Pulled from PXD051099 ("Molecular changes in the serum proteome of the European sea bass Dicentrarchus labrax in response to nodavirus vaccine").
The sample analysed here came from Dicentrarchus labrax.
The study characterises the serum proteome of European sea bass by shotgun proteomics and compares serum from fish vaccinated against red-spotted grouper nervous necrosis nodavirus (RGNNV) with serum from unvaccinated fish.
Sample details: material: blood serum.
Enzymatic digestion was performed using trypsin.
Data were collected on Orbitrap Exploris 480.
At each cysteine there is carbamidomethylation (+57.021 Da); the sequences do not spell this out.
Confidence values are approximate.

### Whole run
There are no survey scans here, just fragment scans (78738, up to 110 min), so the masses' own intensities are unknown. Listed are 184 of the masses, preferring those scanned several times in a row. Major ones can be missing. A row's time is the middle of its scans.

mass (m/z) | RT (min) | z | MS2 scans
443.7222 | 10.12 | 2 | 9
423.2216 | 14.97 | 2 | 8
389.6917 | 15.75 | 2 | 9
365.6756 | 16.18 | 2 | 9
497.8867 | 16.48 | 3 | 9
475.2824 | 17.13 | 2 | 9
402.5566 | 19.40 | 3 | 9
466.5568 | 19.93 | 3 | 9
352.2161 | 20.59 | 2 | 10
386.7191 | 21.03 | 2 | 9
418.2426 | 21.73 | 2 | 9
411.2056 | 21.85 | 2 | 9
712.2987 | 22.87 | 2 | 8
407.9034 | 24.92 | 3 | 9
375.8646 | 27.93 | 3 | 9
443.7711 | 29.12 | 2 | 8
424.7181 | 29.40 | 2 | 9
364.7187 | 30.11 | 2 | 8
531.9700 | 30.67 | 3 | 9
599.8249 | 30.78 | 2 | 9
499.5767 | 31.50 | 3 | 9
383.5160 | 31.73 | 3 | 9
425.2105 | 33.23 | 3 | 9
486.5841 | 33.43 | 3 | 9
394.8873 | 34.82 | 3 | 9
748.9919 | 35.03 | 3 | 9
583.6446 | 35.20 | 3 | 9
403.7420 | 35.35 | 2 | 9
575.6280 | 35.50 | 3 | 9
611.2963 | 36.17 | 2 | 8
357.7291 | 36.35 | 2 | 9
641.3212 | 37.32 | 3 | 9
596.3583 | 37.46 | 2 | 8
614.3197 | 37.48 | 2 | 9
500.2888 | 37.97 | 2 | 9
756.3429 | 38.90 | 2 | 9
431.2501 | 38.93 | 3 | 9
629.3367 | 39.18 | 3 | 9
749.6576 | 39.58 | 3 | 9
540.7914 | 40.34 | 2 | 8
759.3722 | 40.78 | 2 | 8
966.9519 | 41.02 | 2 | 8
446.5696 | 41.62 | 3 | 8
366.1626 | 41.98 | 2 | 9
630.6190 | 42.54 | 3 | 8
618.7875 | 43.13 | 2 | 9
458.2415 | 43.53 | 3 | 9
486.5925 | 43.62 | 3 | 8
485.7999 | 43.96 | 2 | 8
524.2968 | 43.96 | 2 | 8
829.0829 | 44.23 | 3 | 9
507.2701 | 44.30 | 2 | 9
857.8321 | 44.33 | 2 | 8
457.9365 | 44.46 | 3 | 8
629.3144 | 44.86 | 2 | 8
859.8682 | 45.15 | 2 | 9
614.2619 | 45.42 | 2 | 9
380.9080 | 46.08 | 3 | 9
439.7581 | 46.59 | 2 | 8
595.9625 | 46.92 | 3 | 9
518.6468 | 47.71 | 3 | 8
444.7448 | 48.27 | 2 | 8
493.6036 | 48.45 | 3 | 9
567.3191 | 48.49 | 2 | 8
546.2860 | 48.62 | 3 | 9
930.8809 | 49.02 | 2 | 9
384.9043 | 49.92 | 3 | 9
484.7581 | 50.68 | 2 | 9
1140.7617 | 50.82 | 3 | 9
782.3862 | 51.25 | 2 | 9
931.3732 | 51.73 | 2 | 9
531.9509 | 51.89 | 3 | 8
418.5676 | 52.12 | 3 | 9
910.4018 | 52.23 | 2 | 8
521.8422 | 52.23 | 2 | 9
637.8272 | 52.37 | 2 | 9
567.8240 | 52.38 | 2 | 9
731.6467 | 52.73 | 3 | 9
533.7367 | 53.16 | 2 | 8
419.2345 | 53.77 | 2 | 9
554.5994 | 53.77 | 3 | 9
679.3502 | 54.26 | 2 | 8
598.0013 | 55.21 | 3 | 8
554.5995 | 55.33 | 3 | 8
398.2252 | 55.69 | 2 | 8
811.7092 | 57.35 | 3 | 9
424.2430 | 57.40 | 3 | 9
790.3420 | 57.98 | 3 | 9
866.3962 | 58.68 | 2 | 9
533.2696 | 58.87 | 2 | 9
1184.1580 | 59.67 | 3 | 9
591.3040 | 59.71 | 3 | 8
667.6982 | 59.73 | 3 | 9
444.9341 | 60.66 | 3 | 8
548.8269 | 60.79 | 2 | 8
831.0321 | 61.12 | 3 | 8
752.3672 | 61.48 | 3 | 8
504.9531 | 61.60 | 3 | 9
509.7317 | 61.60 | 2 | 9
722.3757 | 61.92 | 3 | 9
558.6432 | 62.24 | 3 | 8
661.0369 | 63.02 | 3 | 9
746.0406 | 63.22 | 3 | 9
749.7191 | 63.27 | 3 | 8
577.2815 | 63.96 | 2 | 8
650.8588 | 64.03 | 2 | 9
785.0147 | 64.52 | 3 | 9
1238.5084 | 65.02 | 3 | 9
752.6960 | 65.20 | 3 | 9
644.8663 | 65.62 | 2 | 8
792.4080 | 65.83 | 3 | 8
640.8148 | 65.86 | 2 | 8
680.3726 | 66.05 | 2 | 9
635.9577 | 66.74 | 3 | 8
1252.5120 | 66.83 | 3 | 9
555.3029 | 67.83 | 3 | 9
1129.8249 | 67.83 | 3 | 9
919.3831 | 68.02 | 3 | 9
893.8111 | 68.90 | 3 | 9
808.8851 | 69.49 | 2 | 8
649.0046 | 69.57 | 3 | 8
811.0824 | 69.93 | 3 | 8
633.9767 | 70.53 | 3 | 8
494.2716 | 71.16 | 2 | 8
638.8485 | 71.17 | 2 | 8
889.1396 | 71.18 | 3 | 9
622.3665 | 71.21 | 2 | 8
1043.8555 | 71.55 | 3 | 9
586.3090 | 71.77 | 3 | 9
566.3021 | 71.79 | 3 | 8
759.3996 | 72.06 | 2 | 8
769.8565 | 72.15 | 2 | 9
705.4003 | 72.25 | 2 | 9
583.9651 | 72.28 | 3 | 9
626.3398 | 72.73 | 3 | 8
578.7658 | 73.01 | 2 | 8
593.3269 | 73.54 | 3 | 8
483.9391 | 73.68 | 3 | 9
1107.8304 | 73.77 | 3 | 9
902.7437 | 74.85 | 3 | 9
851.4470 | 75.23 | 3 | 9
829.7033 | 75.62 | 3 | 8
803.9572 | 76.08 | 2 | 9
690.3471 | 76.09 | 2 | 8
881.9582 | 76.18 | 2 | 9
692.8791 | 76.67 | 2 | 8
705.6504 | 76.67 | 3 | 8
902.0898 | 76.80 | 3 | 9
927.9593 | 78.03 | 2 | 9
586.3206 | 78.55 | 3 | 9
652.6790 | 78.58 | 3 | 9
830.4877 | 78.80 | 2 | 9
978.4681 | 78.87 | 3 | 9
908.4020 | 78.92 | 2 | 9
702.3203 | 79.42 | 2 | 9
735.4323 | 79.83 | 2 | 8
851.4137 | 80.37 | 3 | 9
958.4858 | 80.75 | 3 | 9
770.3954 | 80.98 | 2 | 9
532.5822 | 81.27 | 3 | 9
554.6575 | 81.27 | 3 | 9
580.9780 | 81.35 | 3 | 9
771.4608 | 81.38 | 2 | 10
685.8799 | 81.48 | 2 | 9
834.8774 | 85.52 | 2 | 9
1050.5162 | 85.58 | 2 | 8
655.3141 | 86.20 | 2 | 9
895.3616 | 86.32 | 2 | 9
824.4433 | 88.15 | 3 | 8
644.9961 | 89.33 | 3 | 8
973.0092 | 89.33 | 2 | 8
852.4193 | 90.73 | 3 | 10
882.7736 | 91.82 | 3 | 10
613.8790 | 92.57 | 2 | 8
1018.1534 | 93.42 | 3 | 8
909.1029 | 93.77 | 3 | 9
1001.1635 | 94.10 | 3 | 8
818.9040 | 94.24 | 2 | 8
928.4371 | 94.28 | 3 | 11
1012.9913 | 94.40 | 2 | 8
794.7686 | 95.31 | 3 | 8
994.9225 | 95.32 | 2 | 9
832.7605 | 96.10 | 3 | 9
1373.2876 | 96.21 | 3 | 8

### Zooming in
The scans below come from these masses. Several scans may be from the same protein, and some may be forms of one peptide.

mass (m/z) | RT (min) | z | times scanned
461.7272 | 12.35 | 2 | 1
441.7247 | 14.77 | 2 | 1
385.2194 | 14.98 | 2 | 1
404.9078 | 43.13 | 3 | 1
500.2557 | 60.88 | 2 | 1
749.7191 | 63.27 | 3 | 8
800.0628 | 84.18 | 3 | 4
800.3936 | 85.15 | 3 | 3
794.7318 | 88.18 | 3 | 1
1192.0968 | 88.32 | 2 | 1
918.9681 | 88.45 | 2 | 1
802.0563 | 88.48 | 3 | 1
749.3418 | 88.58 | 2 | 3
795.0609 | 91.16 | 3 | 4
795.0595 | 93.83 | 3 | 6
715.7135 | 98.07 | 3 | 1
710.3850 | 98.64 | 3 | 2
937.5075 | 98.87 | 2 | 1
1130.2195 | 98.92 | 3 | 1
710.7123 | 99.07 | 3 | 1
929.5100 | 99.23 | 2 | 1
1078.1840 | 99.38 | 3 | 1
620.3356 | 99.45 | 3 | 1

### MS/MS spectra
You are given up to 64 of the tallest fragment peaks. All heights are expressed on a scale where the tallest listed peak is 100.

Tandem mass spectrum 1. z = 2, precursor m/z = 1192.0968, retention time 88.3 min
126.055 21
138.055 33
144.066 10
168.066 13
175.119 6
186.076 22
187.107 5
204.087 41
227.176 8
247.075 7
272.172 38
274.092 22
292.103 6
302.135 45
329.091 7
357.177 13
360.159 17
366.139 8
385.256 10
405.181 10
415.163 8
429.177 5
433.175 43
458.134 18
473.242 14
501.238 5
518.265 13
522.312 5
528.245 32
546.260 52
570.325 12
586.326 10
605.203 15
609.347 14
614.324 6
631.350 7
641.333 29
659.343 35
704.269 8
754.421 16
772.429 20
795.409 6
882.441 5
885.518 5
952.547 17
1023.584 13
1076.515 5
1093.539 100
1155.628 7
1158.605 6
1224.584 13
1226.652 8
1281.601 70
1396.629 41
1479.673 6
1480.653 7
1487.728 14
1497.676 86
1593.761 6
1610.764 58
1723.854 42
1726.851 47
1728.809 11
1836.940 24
Interpretation: SVDMIILLTDGMPNSGESHLPR picked at isotope +1 (confident, 99%)
Protein: Inter-alpha-trypsin inhibitor heavy chain H3 (A0A8P4KAF5)
Explained peaks:
mz,ion
175.12,y1
272.17,y2
385.26,y3
522.31,y4
609.35,y5
795.41,y7
882.44,y8
1093.54,y10
1224.58,y11
1281.60,y12
1396.63,y13
1497.68,y14
1610.76,y15
1723.85,y16
1836.94,y17
187.11,b2
302.14,b3
433.18,b4
546.26,b5
659.34,b6
772.43,b7
885.52,b8
1158.61,b11
1076.52,y10-NH3
1479.67,y14-H2O
1480.65,y14-NH3
415.16,b4-H2O
528.25,b5-H2O
641.33,b6-H2O
754.42,b7-H2O
405.18,a4
518.27,a5
631.35,a6
227.18,int. II
247.08,int. DM
360.16,int. DMI
473.24,int. DMII

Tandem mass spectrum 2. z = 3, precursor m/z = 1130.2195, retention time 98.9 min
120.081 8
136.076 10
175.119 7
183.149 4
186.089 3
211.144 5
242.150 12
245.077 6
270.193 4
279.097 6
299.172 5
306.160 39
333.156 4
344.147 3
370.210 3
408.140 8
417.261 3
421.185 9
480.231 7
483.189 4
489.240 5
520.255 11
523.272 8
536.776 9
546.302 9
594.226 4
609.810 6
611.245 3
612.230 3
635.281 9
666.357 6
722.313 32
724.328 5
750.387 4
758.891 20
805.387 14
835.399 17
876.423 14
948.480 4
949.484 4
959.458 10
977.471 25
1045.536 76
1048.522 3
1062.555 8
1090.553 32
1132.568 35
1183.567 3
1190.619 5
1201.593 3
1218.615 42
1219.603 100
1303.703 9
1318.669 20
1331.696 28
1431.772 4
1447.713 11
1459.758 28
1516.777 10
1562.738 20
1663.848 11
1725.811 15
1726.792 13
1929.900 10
Interpretation: RIFEGSDATLQLQGFYDEVSSPLLSDVDMR (confident, 99%)
Protein: Inter-alpha-trypsin inhibitor heavy chain H3 (A0A8P4KAF5)
Explained peaks:
mz,ion
175.12,y1
306.16,y2
421.19,y3
520.26,y4
635.28,y5
722.31,y6
835.40,y7
948.48,y8
1045.54,y9
523.27,y9++
1132.57,y10
1219.60,y11
1318.67,y12
1447.71,y13
1562.74,y14
1725.81,y15
1929.90,y17
270.19,b2
417.26,b3
546.30,b4
805.39,b7
876.42,b8
977.47,b9
489.24,b9++
1090.55,b10
1218.62,b11
609.81,b11++
1331.70,b12
666.36,b12++
1459.76,b13
1516.78,b14
758.89,b14++
1663.85,b15
959.46,b9-H2O
480.23,b9-H2O++
536.78,b10-H2O++
1201.59,b11-NH3
1062.56,a10
1190.62,a11
1303.70,a12
183.15,int. PL-CO
186.09,int. QG
211.14,int. PL
242.15,int. LQ
245.08,int. DE
279.10,int. YD
299.17,int. LQG
333.16,int. QGF
344.15,int. DEV
370.21,int. QLQ
408.14,int. YDE
483.19,int. GFYD
120.08,immonium F
136.08,immonium Y
949.48,y8 iso1

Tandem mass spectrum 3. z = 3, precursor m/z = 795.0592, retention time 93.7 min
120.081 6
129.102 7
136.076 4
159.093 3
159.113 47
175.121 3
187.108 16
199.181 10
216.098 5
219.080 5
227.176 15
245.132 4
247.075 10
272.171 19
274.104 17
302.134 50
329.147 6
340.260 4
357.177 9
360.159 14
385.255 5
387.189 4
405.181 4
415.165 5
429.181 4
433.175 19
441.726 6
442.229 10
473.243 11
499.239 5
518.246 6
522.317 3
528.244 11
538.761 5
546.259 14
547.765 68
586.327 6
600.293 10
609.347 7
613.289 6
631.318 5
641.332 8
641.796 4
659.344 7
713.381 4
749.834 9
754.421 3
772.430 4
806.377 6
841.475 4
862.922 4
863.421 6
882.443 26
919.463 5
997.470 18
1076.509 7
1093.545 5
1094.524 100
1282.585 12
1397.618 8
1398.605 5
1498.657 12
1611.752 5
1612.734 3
Interpretation: SVDMIILLTDGMPN[Deamidated]SGESHLPR (confident, 99%)
Protein: Inter-alpha-trypsin inhibitor heavy chain H3 (A0A8P4KAF5)
Explained peaks:
mz,ion
175.12,y1
272.17,y2
385.26,y3
522.32,y4
609.35,y5
882.44,y8
441.73,y8++
997.47,y9
499.24,y9++
1094.52,y10
547.77,y10++
613.29,y11++
1282.59,y12
641.80,y12++
1397.62,y13
1498.66,y14
749.83,y14++
1611.75,y15
806.38,y15++
862.92,y16++
919.46,y17++
187.11,b2
302.13,b3
433.18,b4
546.26,b5
659.34,b6
772.43,b7
1076.51,y10-H2O
538.76,y10-H2O++
415.17,b4-H2O
528.24,b5-H2O
641.33,b6-H2O
754.42,b7-H2O
159.11,a2
405.18,a4
199.18,int. II-CO
219.08,int. DM-CO
227.18,int. II
245.13,int. MI
247.08,int. DM
274.10,int. TDG
340.26,int. IIL
360.16,int. DMI
387.19,int. LTDG
473.24,int. DMII
863.42,y16++ iso1

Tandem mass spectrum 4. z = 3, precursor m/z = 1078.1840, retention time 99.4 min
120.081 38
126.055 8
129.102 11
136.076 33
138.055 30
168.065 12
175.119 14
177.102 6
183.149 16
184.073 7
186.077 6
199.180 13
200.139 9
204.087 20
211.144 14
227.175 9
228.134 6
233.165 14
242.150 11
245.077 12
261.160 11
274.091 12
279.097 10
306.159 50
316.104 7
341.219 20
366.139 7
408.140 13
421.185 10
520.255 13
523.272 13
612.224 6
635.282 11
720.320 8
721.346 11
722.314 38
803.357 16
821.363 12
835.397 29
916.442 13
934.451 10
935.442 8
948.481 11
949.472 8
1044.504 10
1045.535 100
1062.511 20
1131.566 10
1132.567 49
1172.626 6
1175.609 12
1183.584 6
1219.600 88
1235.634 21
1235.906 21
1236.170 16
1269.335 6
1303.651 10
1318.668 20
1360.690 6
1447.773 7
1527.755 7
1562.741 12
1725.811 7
Compared with scan 2, the neutral mass is about 156.11 Da lighter. Recurring here: that scan's y8, y9, y9++, y10, y11, y12, y14 and y15. Moved by the same mass: scan 2's b3 to 261.16 (b2 here), b8 to 720.32 (b7 here), b9 to 821.36 (b8 here), b10 to 934.45 (b9 here), b11 to 1062.51 (b10 here).
Interpretation: IFEGSDATLQLQGFYDEVSSPLLSDVDMR (confident, 99%)
Protein: Inter-alpha-trypsin inhibitor heavy chain H3 (A0A8P4KAF5)
Explained peaks:
mz,ion
175.12,y1
306.16,y2
421.19,y3
520.26,y4
635.28,y5
722.31,y6
835.40,y7
948.48,y8
1045.54,y9
523.27,y9++
1132.57,y10
1219.60,y11
1318.67,y12
1562.74,y14
1725.81,y15
261.16,b2
720.32,b7
821.36,b8
934.45,b9
1062.51,b10
1303.65,b12
803.36,b8-H2O
916.44,b9-H2O
1044.50,b10-H2O
233.17,a2
183.15,int. PL-CO
199.18,int. LL-CO
211.14,int. PL
227.18,int. LL
242.15,int. LQ
245.08,int. DE
279.10,int. YD
408.14,int. YDE
120.08,immonium F
136.08,immonium Y

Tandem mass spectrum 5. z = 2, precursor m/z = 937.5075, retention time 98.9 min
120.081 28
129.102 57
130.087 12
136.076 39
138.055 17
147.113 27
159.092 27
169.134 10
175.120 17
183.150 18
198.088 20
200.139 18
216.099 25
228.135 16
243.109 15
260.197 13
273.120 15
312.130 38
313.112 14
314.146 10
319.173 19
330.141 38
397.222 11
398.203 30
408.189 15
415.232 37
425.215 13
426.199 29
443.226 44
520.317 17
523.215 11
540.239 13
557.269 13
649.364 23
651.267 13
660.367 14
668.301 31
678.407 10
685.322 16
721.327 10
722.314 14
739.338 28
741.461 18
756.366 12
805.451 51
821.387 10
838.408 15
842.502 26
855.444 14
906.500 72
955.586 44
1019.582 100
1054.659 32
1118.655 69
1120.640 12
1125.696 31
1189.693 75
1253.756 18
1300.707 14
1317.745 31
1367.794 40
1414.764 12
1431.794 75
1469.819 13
Interpretation: GGTNINQAVLTGVEM[Oxidation]LLK (confident, 99%)
Protein: Inter-alpha-trypsin inhibitor heavy chain H3 (A0A8P4KAF5)
Explained peaks:
mz,ion
147.11,y1
260.20,y2
520.32,y4
649.36,y5
805.45,y7
906.50,y8
1019.58,y9
1118.66,y10
1189.69,y11
1317.75,y12
1431.79,y13
216.10,b3
330.14,b4
443.23,b5
557.27,b6
685.32,b7
756.37,b8
129.10,y1-H2O
130.09,y1-NH3
842.50,y8-CH4SO
955.59,y9-CH4SO
1054.66,y10-CH4SO
1125.70,y11-CH4SO
1253.76,y12-CH4SO
1367.79,y13-CH4SO
1414.76,y13-NH3
198.09,b3-H2O
312.13,b4-H2O
313.11,b4-NH3
425.22,b5-H2O
426.20,b5-NH3
540.24,b6-NH3
668.30,b7-NH3
739.34,b8-NH3
838.41,b9-NH3
415.23,a5
200.14,int. NI-CO
228.14,int. NI
243.11,int. NQ
273.12,int. GTN
314.15,int. NQA

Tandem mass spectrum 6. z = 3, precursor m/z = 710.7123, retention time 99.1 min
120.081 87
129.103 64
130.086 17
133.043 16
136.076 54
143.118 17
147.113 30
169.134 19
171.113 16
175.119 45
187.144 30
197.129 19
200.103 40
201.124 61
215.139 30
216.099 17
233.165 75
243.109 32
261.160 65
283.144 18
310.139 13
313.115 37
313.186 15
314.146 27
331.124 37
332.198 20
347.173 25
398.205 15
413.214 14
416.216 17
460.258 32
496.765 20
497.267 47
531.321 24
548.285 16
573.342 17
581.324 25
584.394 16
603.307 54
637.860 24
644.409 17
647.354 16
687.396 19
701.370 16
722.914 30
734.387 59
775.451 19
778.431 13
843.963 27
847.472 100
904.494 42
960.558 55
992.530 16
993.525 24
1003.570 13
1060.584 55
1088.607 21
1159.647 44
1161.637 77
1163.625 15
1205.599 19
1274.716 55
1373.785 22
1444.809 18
Interpretation: GGTDINQAVLTGVEMLLKDR (confident, 99%)
Protein: Inter-alpha-trypsin inhibitor heavy chain H3 (A0A8P4KAF5) (or a close relative)
Explained peaks:
mz,ion
175.12,y1
531.32,y4
644.41,y5
775.45,y6
904.49,y7
1003.57,y8
1060.58,y9
1161.64,y10
581.32,y10++
1274.72,y11
637.86,y11++
1373.79,y12
687.40,y12++
1444.81,y13
722.91,y13++
843.96,y15++
216.10,b3
331.12,b4
778.43,y14-NH3++
313.12,b4-H2O
314.15,int. NQA
413.21,int. NQAV
Looks chimeric with: IFAQIISVCVAAK (2+), giving y1 147.11, b2 261.16, b3 332.20, b4 460.26, y5 548.29, b5 573.34, y6 647.35, y7 734.39, y8 847.47, y9 960.56, y11 1159.65

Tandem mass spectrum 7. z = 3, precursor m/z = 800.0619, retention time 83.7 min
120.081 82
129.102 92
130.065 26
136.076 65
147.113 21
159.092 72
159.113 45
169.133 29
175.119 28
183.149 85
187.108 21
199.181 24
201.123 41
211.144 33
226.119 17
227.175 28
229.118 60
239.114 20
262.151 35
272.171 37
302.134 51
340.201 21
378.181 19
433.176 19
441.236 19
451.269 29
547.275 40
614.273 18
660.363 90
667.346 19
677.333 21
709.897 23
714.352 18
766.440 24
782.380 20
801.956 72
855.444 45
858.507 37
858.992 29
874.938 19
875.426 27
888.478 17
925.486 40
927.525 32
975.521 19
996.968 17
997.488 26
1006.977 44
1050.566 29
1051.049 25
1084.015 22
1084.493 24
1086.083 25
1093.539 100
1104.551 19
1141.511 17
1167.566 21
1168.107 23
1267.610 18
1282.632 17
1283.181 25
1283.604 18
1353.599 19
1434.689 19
Compared with scan 3, the neutral mass is about 15.01 Da heavier. Recurring here: that scan's b2, b3, b4, y1 and y2.
Interpretation: SVDMIILLTDGM[Oxidation]PNSGESHLPR (fairly confident, 85%); alternatively SVDM[Oxidation]IILLTDGMPNSGESHLPR (doubtful, 5%)
Protein: Inter-alpha-trypsin inhibitor heavy chain H3 (A0A8P4KAF5)
Explained peaks (first sequence):
mz,ion
175.12,y1
272.17,y2
1093.54,y10
547.28,y10++
187.11,b2
302.13,b3
433.18,b4
159.11,a2

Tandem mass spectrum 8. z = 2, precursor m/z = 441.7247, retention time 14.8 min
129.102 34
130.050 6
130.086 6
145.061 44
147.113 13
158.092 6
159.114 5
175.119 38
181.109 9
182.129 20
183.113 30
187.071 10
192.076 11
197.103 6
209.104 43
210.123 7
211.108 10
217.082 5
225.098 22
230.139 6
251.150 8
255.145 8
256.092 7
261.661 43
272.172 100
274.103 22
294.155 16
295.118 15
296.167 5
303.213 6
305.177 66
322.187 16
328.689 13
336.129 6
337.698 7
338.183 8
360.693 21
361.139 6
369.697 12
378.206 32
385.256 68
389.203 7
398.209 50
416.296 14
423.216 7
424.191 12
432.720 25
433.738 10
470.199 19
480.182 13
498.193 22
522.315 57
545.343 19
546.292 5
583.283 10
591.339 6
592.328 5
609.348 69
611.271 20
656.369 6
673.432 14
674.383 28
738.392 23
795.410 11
Against scan 3, the neutral mass is about 1500.72 Da lighter. Recurring here: that scan's y1, y2, y3, y4 and y5.
Interpretation: SGESHLPR (confident, 99%)
Protein: Inter-alpha-trypsin inhibitor heavy chain H3 (A0A8P4KAF5)
Explained peaks:
mz,ion
175.12,y1
272.17,y2
385.26,y3
522.32,y4
261.66,y4++
609.35,y5
305.18,y5++
738.39,y6
369.70,y6++
795.41,y7
398.21,y7++
145.06,b2
274.10,b3
361.14,b4
498.19,b5
158.09,y1-NH3
255.15,y2-NH3
591.34,y5-H2O
360.69,y6-H2O++
389.20,y7-H2O++
256.09,b3-H2O
480.18,b5-H2O
470.20,a5
432.72,precursor-H2O++
187.07,int. GE
197.10,int. SH-CO
217.08,int. ES
225.10,int. SH
251.15,int. HL
338.18,int. SHL

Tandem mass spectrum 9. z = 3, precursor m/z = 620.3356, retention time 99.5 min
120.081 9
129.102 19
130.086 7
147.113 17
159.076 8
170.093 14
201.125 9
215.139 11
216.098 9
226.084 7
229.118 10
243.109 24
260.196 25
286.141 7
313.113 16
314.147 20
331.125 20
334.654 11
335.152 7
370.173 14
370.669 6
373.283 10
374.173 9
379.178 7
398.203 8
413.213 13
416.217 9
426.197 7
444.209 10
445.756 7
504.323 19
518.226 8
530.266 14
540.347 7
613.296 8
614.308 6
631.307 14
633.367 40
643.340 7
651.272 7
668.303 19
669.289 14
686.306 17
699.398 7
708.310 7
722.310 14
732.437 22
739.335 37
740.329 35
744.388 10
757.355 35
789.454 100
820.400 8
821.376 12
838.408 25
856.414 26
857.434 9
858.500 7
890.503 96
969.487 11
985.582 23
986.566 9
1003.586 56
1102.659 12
Relative to scan 6, this peptide measures about 271.13 Da lighter. Recurring here: that scan's b3 and b4. Shifted by that mass: that scan's y4 to 260.20 (y2 here), y5 to 373.28 (y3 here), y6 to 504.32 (y4 here), y7 to 633.37 (y5 here), y8 to 732.44 (y6 here).
Interpretation: GGTDINQAVLTGVEMLLK (confident, 99%)
Protein: Inter-alpha-trypsin inhibitor heavy chain H3 (A0A8P4KAF5) (or a close relative)
Explained peaks:
mz,ion
147.11,y1
260.20,y2
373.28,y3
504.32,y4
633.37,y5
732.44,y6
789.45,y7
890.50,y8
445.76,y8++
1003.59,y9
1102.66,y10
216.10,b3
331.13,b4
444.21,b5
686.31,b7
757.36,b8
856.41,b9
969.49,b10
129.10,y1-H2O
130.09,y1-NH3
985.58,y9-H2O
986.57,y9-NH3
699.40,y13-H2O++
313.11,b4-H2O
426.20,b5-H2O
668.30,b7-H2O
669.29,b7-NH3
739.34,b8-H2O
740.33,b8-NH3
838.41,b9-H2O
416.22,a5
159.08,int. GT
201.13,int. DI-CO
215.14,int. LT
229.12,int. DI
243.11,int. NQ
286.14,int. GVE
314.15,int. NQA
374.17,int. EML
413.21,int. NQAV

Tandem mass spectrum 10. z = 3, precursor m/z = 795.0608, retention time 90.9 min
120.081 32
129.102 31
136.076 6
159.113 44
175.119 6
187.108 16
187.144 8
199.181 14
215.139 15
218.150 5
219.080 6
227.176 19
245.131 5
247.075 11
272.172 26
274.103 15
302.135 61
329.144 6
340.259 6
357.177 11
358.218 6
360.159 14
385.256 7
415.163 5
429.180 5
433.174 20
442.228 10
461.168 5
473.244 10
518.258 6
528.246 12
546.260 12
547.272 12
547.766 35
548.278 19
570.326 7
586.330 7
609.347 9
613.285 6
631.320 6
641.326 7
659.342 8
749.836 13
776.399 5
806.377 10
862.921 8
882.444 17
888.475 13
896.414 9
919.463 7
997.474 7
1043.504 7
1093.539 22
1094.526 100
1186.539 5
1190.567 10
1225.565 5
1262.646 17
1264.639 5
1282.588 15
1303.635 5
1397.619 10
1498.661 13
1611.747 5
Same precursor as scan 3, but 3 min earlier. Shared peaks include that scan's y12, y13, y14, y14++, y15, y15++, y16++ and y17++.
Interpretation: SVDMIILLTDGMPN[Deamidated]SGESHLPR (confident, 99%)
Protein: Inter-alpha-trypsin inhibitor heavy chain H3 (A0A8P4KAF5)
Explained peaks:
mz,ion
175.12,y1
272.17,y2
385.26,y3
609.35,y5
882.44,y8
997.47,y9
1094.53,y10
547.77,y10++
1225.57,y11
613.29,y11++
1282.59,y12
1397.62,y13
1498.66,y14
749.84,y14++
1611.75,y15
806.38,y15++
862.92,y16++
919.46,y17++
187.11,b2
302.14,b3
433.17,b4
546.26,b5
659.34,b6
415.16,b4-H2O
528.25,b5-H2O
159.11,a2
187.14,int. LT-CO
199.18,int. II-CO
215.14,int. LT
219.08,int. DM-CO
227.18,int. II
245.13,int. MI
247.08,int. DM
274.10,int. TDG
340.26,int. IIL
358.22,int. MII
360.16,int. DMI
473.24,int. DMII

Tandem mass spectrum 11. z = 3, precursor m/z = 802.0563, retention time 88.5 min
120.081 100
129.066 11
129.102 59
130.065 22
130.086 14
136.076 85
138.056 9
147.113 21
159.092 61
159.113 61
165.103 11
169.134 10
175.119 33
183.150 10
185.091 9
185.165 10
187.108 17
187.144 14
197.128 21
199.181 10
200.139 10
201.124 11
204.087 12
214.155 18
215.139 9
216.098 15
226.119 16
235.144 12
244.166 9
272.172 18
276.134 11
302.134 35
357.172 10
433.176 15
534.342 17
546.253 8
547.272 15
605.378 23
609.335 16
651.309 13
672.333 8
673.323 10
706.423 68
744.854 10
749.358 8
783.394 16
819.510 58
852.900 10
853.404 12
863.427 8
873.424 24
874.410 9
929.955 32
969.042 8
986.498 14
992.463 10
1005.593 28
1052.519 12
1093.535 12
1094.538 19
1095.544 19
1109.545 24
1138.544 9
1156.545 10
Interpretation: SVDMIILLTDGMPNSGESHLPR plus a sodium ion in place of a proton (+21.982 Da), site not determined (tentative, 40%)
Protein: Inter-alpha-trypsin inhibitor heavy chain H3 (A0A8P4KAF5), if the peptide is right
Explained peaks:
mz,ion
175.12,y1
272.17,y2
609.34,y5
1093.54,y10
547.27,y10++
873.42,y16++
929.96,y17++
986.50,y18++
1109.55,y20++
187.11,b2
302.13,b3
433.18,b4
546.25,b5
159.11,a2

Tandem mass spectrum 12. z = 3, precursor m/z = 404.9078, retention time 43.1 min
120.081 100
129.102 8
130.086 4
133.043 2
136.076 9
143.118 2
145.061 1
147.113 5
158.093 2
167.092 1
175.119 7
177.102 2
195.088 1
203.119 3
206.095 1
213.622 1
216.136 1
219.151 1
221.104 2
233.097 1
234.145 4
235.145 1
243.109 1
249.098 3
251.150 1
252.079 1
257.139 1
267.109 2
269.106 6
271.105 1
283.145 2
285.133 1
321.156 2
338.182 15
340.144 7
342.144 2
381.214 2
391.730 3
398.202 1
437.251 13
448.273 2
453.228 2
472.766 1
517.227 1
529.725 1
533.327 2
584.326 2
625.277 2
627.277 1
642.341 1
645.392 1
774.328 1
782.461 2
Interpretation: FGIIHQTLGVK (confident, 99%)
Protein: Inter-alpha-trypsin inhibitor heavy chain H3 (A0A8P4KAF5)
Explained peaks:
mz,ion
147.11,y1
645.39,y6
782.46,y7
391.73,y7++
448.27,y8++
533.33,y10++
129.10,y1-H2O
130.09,y1-NH3
177.10,a2
251.15,int. IH
120.08,immonium F

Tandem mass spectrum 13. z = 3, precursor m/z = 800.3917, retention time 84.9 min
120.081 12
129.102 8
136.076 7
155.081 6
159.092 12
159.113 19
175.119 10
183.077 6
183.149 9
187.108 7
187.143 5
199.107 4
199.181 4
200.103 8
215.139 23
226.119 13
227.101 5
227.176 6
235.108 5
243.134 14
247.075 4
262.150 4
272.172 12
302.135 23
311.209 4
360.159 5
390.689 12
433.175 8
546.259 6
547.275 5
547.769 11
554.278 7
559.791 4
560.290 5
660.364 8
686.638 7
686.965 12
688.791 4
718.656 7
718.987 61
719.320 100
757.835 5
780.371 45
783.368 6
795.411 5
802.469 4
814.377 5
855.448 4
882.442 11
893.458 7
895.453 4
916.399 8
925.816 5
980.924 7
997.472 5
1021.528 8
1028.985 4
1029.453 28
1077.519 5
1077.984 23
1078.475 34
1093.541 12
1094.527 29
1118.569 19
Compared with scan 7, the neutral mass is about 0.99 Da heavier. The peaks in common include that scan's b2, b3, b4, y1 and y2. Moved by the same mass, divided by the ion's charge: scan 7's y10 to 1094.53, y10++ to 547.77.
Interpretation: SVDMIILLTDGM[Oxidation]PN[Deamidated]SGESHLPR (confident, 98%)
Protein: Inter-alpha-trypsin inhibitor heavy chain H3 (A0A8P4KAF5)
Explained peaks:
mz,ion
175.12,y1
272.17,y2
795.41,y7
882.44,y8
997.47,y9
1094.53,y10
547.77,y10++
757.84,y14++
814.38,y15++
187.11,b2
302.14,b3
433.18,b4
546.26,b5
159.11,a2
360.16,int. DMI

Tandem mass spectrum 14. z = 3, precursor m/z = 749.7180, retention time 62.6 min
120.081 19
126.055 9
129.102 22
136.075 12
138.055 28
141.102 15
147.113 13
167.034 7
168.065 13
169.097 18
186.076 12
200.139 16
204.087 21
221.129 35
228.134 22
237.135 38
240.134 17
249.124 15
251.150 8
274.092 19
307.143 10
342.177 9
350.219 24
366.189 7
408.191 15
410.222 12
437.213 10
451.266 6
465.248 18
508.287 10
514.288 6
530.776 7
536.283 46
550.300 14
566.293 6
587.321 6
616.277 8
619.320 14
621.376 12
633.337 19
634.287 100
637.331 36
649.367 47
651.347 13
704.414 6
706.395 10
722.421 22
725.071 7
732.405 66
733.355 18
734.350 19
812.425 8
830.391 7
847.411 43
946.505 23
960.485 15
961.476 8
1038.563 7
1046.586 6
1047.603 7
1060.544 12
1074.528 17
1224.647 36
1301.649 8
Interpretation: no peptide assigned

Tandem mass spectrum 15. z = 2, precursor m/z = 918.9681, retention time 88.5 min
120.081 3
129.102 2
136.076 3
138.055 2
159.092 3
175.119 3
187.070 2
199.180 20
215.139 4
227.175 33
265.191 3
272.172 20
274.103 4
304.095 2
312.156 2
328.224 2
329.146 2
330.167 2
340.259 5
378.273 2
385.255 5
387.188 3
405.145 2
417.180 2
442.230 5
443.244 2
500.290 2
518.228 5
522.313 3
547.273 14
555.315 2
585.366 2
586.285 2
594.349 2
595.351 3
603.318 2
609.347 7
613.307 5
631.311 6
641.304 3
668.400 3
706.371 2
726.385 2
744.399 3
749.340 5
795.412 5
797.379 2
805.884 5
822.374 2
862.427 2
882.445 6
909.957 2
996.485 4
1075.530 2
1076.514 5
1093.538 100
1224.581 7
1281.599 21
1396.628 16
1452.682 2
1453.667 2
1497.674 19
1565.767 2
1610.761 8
Compared with scan 8, this peptide measures about 954.49 Da heavier. The peaks in common include scan 8's y1, y2, y3, y4, y5 and y7. Moved by the same mass: scan 8's b5 to 1452.68 (b14 here).
Interpretation: ILLTDGMPNSGESHLPR (confident, 99%)
Protein: Inter-alpha-trypsin inhibitor heavy chain H3 (A0A8P4KAF5)
Explained peaks:
mz,ion
175.12,y1
272.17,y2
385.26,y3
522.31,y4
609.35,y5
795.41,y7
882.45,y8
996.49,y9
1093.54,y10
547.27,y10++
1224.58,y11
1281.60,y12
641.30,y12++
1396.63,y13
1497.67,y14
749.34,y14++
1610.76,y15
805.88,y15++
862.43,y16++
227.18,b2
340.26,b3
744.40,b7
1452.68,b14
1565.77,b15
1075.53,y10-H2O
1076.51,y10-NH3
595.35,b6-H2O
726.39,b7-H2O
199.18,a2
909.96,precursor-H2O++
187.07,int. GE
215.14,int. LT
274.10,int. TDG
304.10,int. DGM
312.16,int. LTD-H2O
328.22,int. LLT
330.17,int. LTD
387.19,int. LTDG
405.15,int. TDGM

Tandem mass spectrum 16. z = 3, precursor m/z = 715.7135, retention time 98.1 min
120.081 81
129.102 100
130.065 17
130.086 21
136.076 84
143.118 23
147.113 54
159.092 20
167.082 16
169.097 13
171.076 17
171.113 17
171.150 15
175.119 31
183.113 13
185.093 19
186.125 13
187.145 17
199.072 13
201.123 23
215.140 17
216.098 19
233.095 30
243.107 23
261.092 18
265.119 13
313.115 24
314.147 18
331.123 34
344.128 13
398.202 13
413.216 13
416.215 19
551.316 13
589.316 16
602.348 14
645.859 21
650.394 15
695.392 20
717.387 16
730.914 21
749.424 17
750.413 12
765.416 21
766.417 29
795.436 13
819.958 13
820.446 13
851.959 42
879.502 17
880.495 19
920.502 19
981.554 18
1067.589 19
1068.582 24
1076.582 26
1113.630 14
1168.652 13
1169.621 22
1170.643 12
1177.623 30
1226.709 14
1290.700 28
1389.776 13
Relative to scan 5, the neutral mass is about 271.12 Da heavier. Recurring here: that scan's b3. Shifted by that mass: that scan's y7 to 1076.58 (y9 here), y8 to 1177.62 (y10 here), y9 to 1290.70 (y11 here), y10 to 1389.78 (y12 here).
Interpretation: GGTNINQAVLTGVEM[Oxidation]LLKDR (fairly confident, 90%)
Protein: Inter-alpha-trypsin inhibitor heavy chain H3 (A0A8P4KAF5)
Explained peaks:
mz,ion
175.12,y1
1076.58,y9
1177.62,y10
589.32,y10++
1290.70,y11
645.86,y11++
1389.78,y12
695.39,y12++
730.91,y13++
851.96,y15++
216.10,b3
1113.63,y10-CH4SO
1226.71,y11-CH4SO
819.96,y15-CH4SO++
313.12,b4-NH3
314.15,int. NQA
413.22,int. NQAV

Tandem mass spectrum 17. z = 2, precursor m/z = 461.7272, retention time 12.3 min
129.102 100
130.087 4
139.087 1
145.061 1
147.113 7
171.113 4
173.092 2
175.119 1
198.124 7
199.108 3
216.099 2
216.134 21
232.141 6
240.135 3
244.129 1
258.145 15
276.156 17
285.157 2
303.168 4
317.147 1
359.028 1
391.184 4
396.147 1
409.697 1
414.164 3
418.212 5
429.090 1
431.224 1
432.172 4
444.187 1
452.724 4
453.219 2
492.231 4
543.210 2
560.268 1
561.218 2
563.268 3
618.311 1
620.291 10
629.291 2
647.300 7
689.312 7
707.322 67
Interpretation: SKSGATDEK (confident, 99%)
Protein: Inter-alpha-trypsin inhibitor heavy chain H3 (A0A8P4KAF5)
Explained peaks:
mz,ion
147.11,y1
276.16,y2
391.18,y3
492.23,y4
563.27,y5
620.29,y6
707.32,y7
418.21,y8++
216.13,b2
303.17,b3
431.22,b5
647.30,b7
129.10,y1-H2O
130.09,y1-NH3
258.15,y2-H2O
689.31,y7-H2O
409.70,y8-NH3++
198.12,b2-H2O
199.11,b2-NH3
285.16,b3-H2O
629.29,b7-H2O
452.72,precursor-H2O++
453.22,precursor-NH3++
145.06,int. SG
173.09,int. AT
216.10,int. SGA
317.15,int. SGAT

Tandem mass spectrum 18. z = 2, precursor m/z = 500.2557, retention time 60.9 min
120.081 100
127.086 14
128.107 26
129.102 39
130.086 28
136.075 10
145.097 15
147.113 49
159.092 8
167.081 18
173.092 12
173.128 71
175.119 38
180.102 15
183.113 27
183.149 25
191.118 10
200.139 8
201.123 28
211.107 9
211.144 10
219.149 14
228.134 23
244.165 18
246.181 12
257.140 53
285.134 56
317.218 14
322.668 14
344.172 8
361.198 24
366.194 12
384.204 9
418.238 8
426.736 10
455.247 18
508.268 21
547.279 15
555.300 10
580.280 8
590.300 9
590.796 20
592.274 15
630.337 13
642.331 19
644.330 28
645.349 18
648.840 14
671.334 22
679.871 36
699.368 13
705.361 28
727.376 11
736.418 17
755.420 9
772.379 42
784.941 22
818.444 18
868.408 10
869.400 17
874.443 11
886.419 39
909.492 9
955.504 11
Interpretation: INTYFWR (confident, 99%)
Protein: Inter-alpha-trypsin inhibitor heavy chain H3 (A0A8P4KAF5)
Explained peaks:
mz,ion
175.12,y1
361.20,y2
508.27,y3
671.33,y4
772.38,y5
886.42,y6
228.13,b2
344.17,y2-NH3
868.41,y6-H2O
869.40,y6-NH3
211.11,b2-NH3
200.14,a2
120.08,immonium F
136.08,immonium Y
159.09,immonium W

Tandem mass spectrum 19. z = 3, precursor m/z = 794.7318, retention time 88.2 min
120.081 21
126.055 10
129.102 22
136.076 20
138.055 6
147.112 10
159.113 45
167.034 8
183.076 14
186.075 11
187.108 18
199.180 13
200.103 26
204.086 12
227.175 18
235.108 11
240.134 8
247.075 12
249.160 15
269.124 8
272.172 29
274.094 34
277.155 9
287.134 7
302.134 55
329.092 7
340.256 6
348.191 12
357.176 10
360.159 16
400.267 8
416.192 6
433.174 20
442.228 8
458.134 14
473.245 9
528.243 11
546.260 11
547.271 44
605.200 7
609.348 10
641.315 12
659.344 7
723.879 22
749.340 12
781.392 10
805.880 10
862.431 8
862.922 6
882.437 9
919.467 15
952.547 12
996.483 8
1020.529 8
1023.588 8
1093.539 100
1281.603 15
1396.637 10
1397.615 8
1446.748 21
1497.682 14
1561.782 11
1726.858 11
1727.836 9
Compared with scan 3, the neutral mass is about 0.98 Da lighter. Shared peaks include scan 3's b2, b3, b4, b5, b6, y2, y5 and y8. Shifted by that mass, divided by the ion's charge: that scan's y9 to 996.48, y10 to 1093.54, y10++ to 547.27, y12 to 1281.60, y12++ to 641.32.
Interpretation: SVDMIILLTDGMPNSGESHLPR (confident, 99%)
Protein: Inter-alpha-trypsin inhibitor heavy chain H3 (A0A8P4KAF5)
Explained peaks:
mz,ion
272.17,y2
609.35,y5
882.44,y8
996.48,y9
1093.54,y10
547.27,y10++
1281.60,y12
641.32,y12++
1396.64,y13
1497.68,y14
749.34,y14++
805.88,y15++
862.43,y16++
187.11,b2
302.13,b3
433.17,b4
546.26,b5
659.34,b6
528.24,b5-H2O
159.11,a2
199.18,int. II-CO
227.18,int. II
247.08,int. DM
340.26,int. IIL
360.16,int. DMI
473.25,int. DMII

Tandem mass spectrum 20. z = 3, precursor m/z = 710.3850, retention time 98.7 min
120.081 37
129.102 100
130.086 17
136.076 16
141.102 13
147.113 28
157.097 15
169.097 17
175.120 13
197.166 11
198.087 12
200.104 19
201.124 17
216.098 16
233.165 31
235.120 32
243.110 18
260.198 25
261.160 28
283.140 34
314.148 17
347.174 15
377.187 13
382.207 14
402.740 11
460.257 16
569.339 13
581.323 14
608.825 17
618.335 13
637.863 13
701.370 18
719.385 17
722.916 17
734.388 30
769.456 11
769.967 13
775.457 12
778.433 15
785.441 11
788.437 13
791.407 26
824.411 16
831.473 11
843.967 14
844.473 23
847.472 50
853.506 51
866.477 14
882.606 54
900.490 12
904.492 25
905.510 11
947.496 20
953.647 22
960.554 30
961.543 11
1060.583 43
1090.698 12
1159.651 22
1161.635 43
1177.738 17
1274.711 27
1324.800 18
Compared with scan 16, this peptide measures about 15.99 Da lighter. Shared peaks include that scan's b3 and y1. Moved by the same mass, divided by the ion's charge: that scan's y9 to 1060.58, y10 to 1161.64, y10++ to 581.32, y11 to 1274.71, y11++ to 637.86.
Interpretation: GGTNINQAVLTGVEMLLKDR (confident, 99%)
Protein: Inter-alpha-trypsin inhibitor heavy chain H3 (A0A8P4KAF5)
Explained peaks:
mz,ion
175.12,y1
775.46,y6
904.49,y7
1060.58,y9
1161.64,y10
581.32,y10++
1274.71,y11
637.86,y11++
722.92,y13++
843.97,y15++
216.10,b3
778.43,y14-NH3++
198.09,b3-H2O
844.47,y15++ iso1
Looks chimeric with: IFAQIISVCVAAK (2+), giving y1 147.11, b2 261.16, b4 460.26, y7 734.39, y8 847.47, y9 960.55, y11 1159.65

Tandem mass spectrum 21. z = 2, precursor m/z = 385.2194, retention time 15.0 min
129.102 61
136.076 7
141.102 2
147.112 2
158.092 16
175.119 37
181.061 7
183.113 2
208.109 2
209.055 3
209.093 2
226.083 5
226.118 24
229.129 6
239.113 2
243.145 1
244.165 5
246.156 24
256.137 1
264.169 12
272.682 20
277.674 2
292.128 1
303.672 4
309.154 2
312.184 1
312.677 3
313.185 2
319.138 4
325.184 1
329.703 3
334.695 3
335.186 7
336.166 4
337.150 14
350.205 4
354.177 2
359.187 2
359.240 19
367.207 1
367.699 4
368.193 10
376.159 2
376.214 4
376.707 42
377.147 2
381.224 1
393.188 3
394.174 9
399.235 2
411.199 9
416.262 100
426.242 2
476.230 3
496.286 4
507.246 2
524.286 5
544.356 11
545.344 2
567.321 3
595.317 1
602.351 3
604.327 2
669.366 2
Interpretation: [Gln->pyro-Glu]-QNKGLAR (confident, 99%)
Protein: Inter-alpha-trypsin inhibitor heavy chain H3 (A0A8P4KAF5)
Explained peaks:
mz,ion
175.12,y1
246.16,y2
359.24,y3
416.26,y4
544.36,y5
272.68,y5++
329.70,y6++
226.08,b2
354.18,b3
411.20,b4
524.29,b5
595.32,b6
158.09,y1-NH3
229.13,y2-NH3
399.24,y4-NH3
264.17,y5-NH3++
209.06,b2-NH3
336.17,b3-H2O
337.15,b3-NH3
393.19,b4-H2O
394.17,b4-NH3
496.29,a5
567.32,a6
376.21,precursor-H2O++
376.71,precursor-NH3++
243.15,int. NK

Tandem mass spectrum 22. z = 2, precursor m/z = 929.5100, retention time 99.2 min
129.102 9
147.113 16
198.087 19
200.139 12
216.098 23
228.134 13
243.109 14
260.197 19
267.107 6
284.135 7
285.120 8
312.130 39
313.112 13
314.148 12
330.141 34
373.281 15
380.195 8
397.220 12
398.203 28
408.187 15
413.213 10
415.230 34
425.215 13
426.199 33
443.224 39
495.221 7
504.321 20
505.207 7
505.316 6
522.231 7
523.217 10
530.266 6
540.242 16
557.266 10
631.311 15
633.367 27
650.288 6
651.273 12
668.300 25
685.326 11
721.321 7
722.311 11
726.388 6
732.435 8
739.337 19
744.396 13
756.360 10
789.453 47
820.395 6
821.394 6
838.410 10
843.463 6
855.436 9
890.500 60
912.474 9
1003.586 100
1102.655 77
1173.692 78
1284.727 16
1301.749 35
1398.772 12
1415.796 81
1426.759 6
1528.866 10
Against scan 5, this peptide measures about 16.00 Da lighter. Recurring here: scan 5's b3, b4, b5, b6, b7, b8, y1 and y2. Shifted by that mass: that scan's y4 to 504.32, y5 to 633.37, y7 to 789.45, y8 to 890.50, y9 to 1003.59.
Interpretation: GGTNINQAVLTGVEMLLK (confident, 99%)
Protein: Inter-alpha-trypsin inhibitor heavy chain H3 (A0A8P4KAF5)
Explained peaks:
mz,ion
147.11,y1
260.20,y2
373.28,y3
504.32,y4
633.37,y5
732.44,y6
789.45,y7
890.50,y8
1003.59,y9
1102.66,y10
1173.69,y11
1301.75,y12
1415.80,y13
1528.87,y14
216.10,b3
330.14,b4
443.22,b5
557.27,b6
685.33,b7
756.36,b8
855.44,b9
129.10,y1-H2O
1284.73,y12-NH3
1398.77,y13-NH3
198.09,b3-H2O
312.13,b4-H2O
313.11,b4-NH3
425.22,b5-H2O
426.20,b5-NH3
540.24,b6-NH3
668.30,b7-NH3
739.34,b8-NH3
838.41,b9-NH3
415.23,a5
200.14,int. NI-CO
228.13,int. NI
243.11,int. NQ
314.15,int. NQA
413.21,int. NQAV

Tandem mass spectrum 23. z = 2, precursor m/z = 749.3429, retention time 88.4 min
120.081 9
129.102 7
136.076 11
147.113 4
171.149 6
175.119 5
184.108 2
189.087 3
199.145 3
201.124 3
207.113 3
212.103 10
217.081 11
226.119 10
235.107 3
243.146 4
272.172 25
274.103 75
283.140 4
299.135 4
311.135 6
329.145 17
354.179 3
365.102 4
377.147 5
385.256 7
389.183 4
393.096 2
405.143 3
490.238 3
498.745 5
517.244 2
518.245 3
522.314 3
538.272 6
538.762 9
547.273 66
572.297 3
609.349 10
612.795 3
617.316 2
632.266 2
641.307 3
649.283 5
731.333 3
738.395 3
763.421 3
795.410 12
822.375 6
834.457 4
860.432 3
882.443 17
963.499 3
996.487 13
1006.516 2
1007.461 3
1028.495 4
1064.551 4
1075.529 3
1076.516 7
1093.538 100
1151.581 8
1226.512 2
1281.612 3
Relative to scan 15, the neutral mass is about 339.25 Da lighter. Recurring here: that scan's y5, y7, y8, y9, y10, y10++, y12 and y12++. Moved by the same mass: that scan's b7 to 405.14 (b4 here), b15 to 1226.51 (b12 here).
Interpretation: TDGMPNSGESHLPR (confident, 99%)
Protein: Inter-alpha-trypsin inhibitor heavy chain H3 (A0A8P4KAF5)
Explained peaks:
mz,ion
175.12,y1
272.17,y2
385.26,y3
522.31,y4
609.35,y5
738.40,y6
795.41,y7
882.44,y8
996.49,y9
498.75,y9++
1093.54,y10
547.27,y10++
612.80,y11++
1281.61,y12
641.31,y12++
217.08,b2
274.10,b3
405.14,b4
1226.51,b12
490.24,y9-NH3++
1075.53,y10-H2O
1076.52,y10-NH3
538.27,y10-H2O++
538.76,y10-NH3++
189.09,a2
377.15,a4
184.11,int. PN-CO
212.10,int. PN
299.14,int. PNS

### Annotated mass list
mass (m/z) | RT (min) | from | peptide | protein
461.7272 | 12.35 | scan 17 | SKSGATDEK | Inter-alpha-trypsin inhibitor heavy chain H3 (A0A8P4KAF5)
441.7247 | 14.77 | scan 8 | SGESHLPR | Inter-alpha-trypsin inhibitor heavy chain H3 (A0A8P4KAF5)
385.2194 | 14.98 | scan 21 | [Gln->pyro-Glu]-QNKGLAR | Inter-alpha-trypsin inhibitor heavy chain H3 (A0A8P4KAF5)
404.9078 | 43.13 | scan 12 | FGIIHQTLGVK | Inter-alpha-trypsin inhibitor heavy chain H3 (A0A8P4KAF5)
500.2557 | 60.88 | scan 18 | INTYFWR | Inter-alpha-trypsin inhibitor heavy chain H3 (A0A8P4KAF5)
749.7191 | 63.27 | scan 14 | unassigned | -
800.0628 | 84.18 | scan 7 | SVDMIILLTDGM[Oxidation]PNSGESHLPR (site uncertain) | Inter-alpha-trypsin inhibitor heavy chain H3 (A0A8P4KAF5)
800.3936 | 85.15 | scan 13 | SVDMIILLTDGM[Oxidation]PN[Deamidated]SGESHLPR | Inter-alpha-trypsin inhibitor heavy chain H3 (A0A8P4KAF5)
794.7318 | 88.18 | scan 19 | SVDMIILLTDGMPNSGESHLPR | Inter-alpha-trypsin inhibitor heavy chain H3 (A0A8P4KAF5)
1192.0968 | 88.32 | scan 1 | SVDMIILLTDGMPNSGESHLPR picked at isotope +1 | Inter-alpha-trypsin inhibitor heavy chain H3 (A0A8P4KAF5)
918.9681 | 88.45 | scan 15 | ILLTDGMPNSGESHLPR | Inter-alpha-trypsin inhibitor heavy chain H3 (A0A8P4KAF5)
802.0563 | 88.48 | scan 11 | SVDMIILLTDGMPNSGESHLPR, carrying a sodium ion in place of a proton (+21.982 Da) at an undetermined site (only a guess) | Inter-alpha-trypsin inhibitor heavy chain H3 (A0A8P4KAF5), if the peptide is right
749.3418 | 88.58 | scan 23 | TDGMPNSGESHLPR | Inter-alpha-trypsin inhibitor heavy chain H3 (A0A8P4KAF5)
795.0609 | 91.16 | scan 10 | SVDMIILLTDGMPN[Deamidated]SGESHLPR | Inter-alpha-trypsin inhibitor heavy chain H3 (A0A8P4KAF5)
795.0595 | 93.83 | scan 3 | SVDMIILLTDGMPN[Deamidated]SGESHLPR | Inter-alpha-trypsin inhibitor heavy chain H3 (A0A8P4KAF5)
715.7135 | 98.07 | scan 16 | GGTNINQAVLTGVEM[Oxidation]LLKDR | Inter-alpha-trypsin inhibitor heavy chain H3 (A0A8P4KAF5)
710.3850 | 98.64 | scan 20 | GGTNINQAVLTGVEMLLKDR | Inter-alpha-trypsin inhibitor heavy chain H3 (A0A8P4KAF5)
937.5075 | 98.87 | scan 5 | GGTNINQAVLTGVEM[Oxidation]LLK | Inter-alpha-trypsin inhibitor heavy chain H3 (A0A8P4KAF5)
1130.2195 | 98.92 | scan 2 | RIFEGSDATLQLQGFYDEVSSPLLSDVDMR | Inter-alpha-trypsin inhibitor heavy chain H3 (A0A8P4KAF5)
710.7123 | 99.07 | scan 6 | GGTDINQAVLTGVEMLLKDR | Inter-alpha-trypsin inhibitor heavy chain H3 (A0A8P4KAF5) (or a close relative)
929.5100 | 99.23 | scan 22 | GGTNINQAVLTGVEMLLK | Inter-alpha-trypsin inhibitor heavy chain H3 (A0A8P4KAF5)
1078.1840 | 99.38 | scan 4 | IFEGSDATLQLQGFYDEVSSPLLSDVDMR | Inter-alpha-trypsin inhibitor heavy chain H3 (A0A8P4KAF5)
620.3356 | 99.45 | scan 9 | GGTDINQAVLTGVEMLLK | Inter-alpha-trypsin inhibitor heavy chain H3 (A0A8P4KAF5) (or a close relative)

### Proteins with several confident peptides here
- Scans 1, 2, 3, 4, 5, 6, 7, 8, 9, 10, 12, 13, 15, 16, 17, 18, 19, 20, 21, 22 and 23: 14 peptides of Inter-alpha-trypsin inhibitor heavy chain H3 (A0A8P4KAF5). These scans cover residues 372-391, 400-421, 456-492, 574-582 and 712-729 of its 890 residues. 2 of the peptides could also come from a close relative. Scan 11 may belong here too.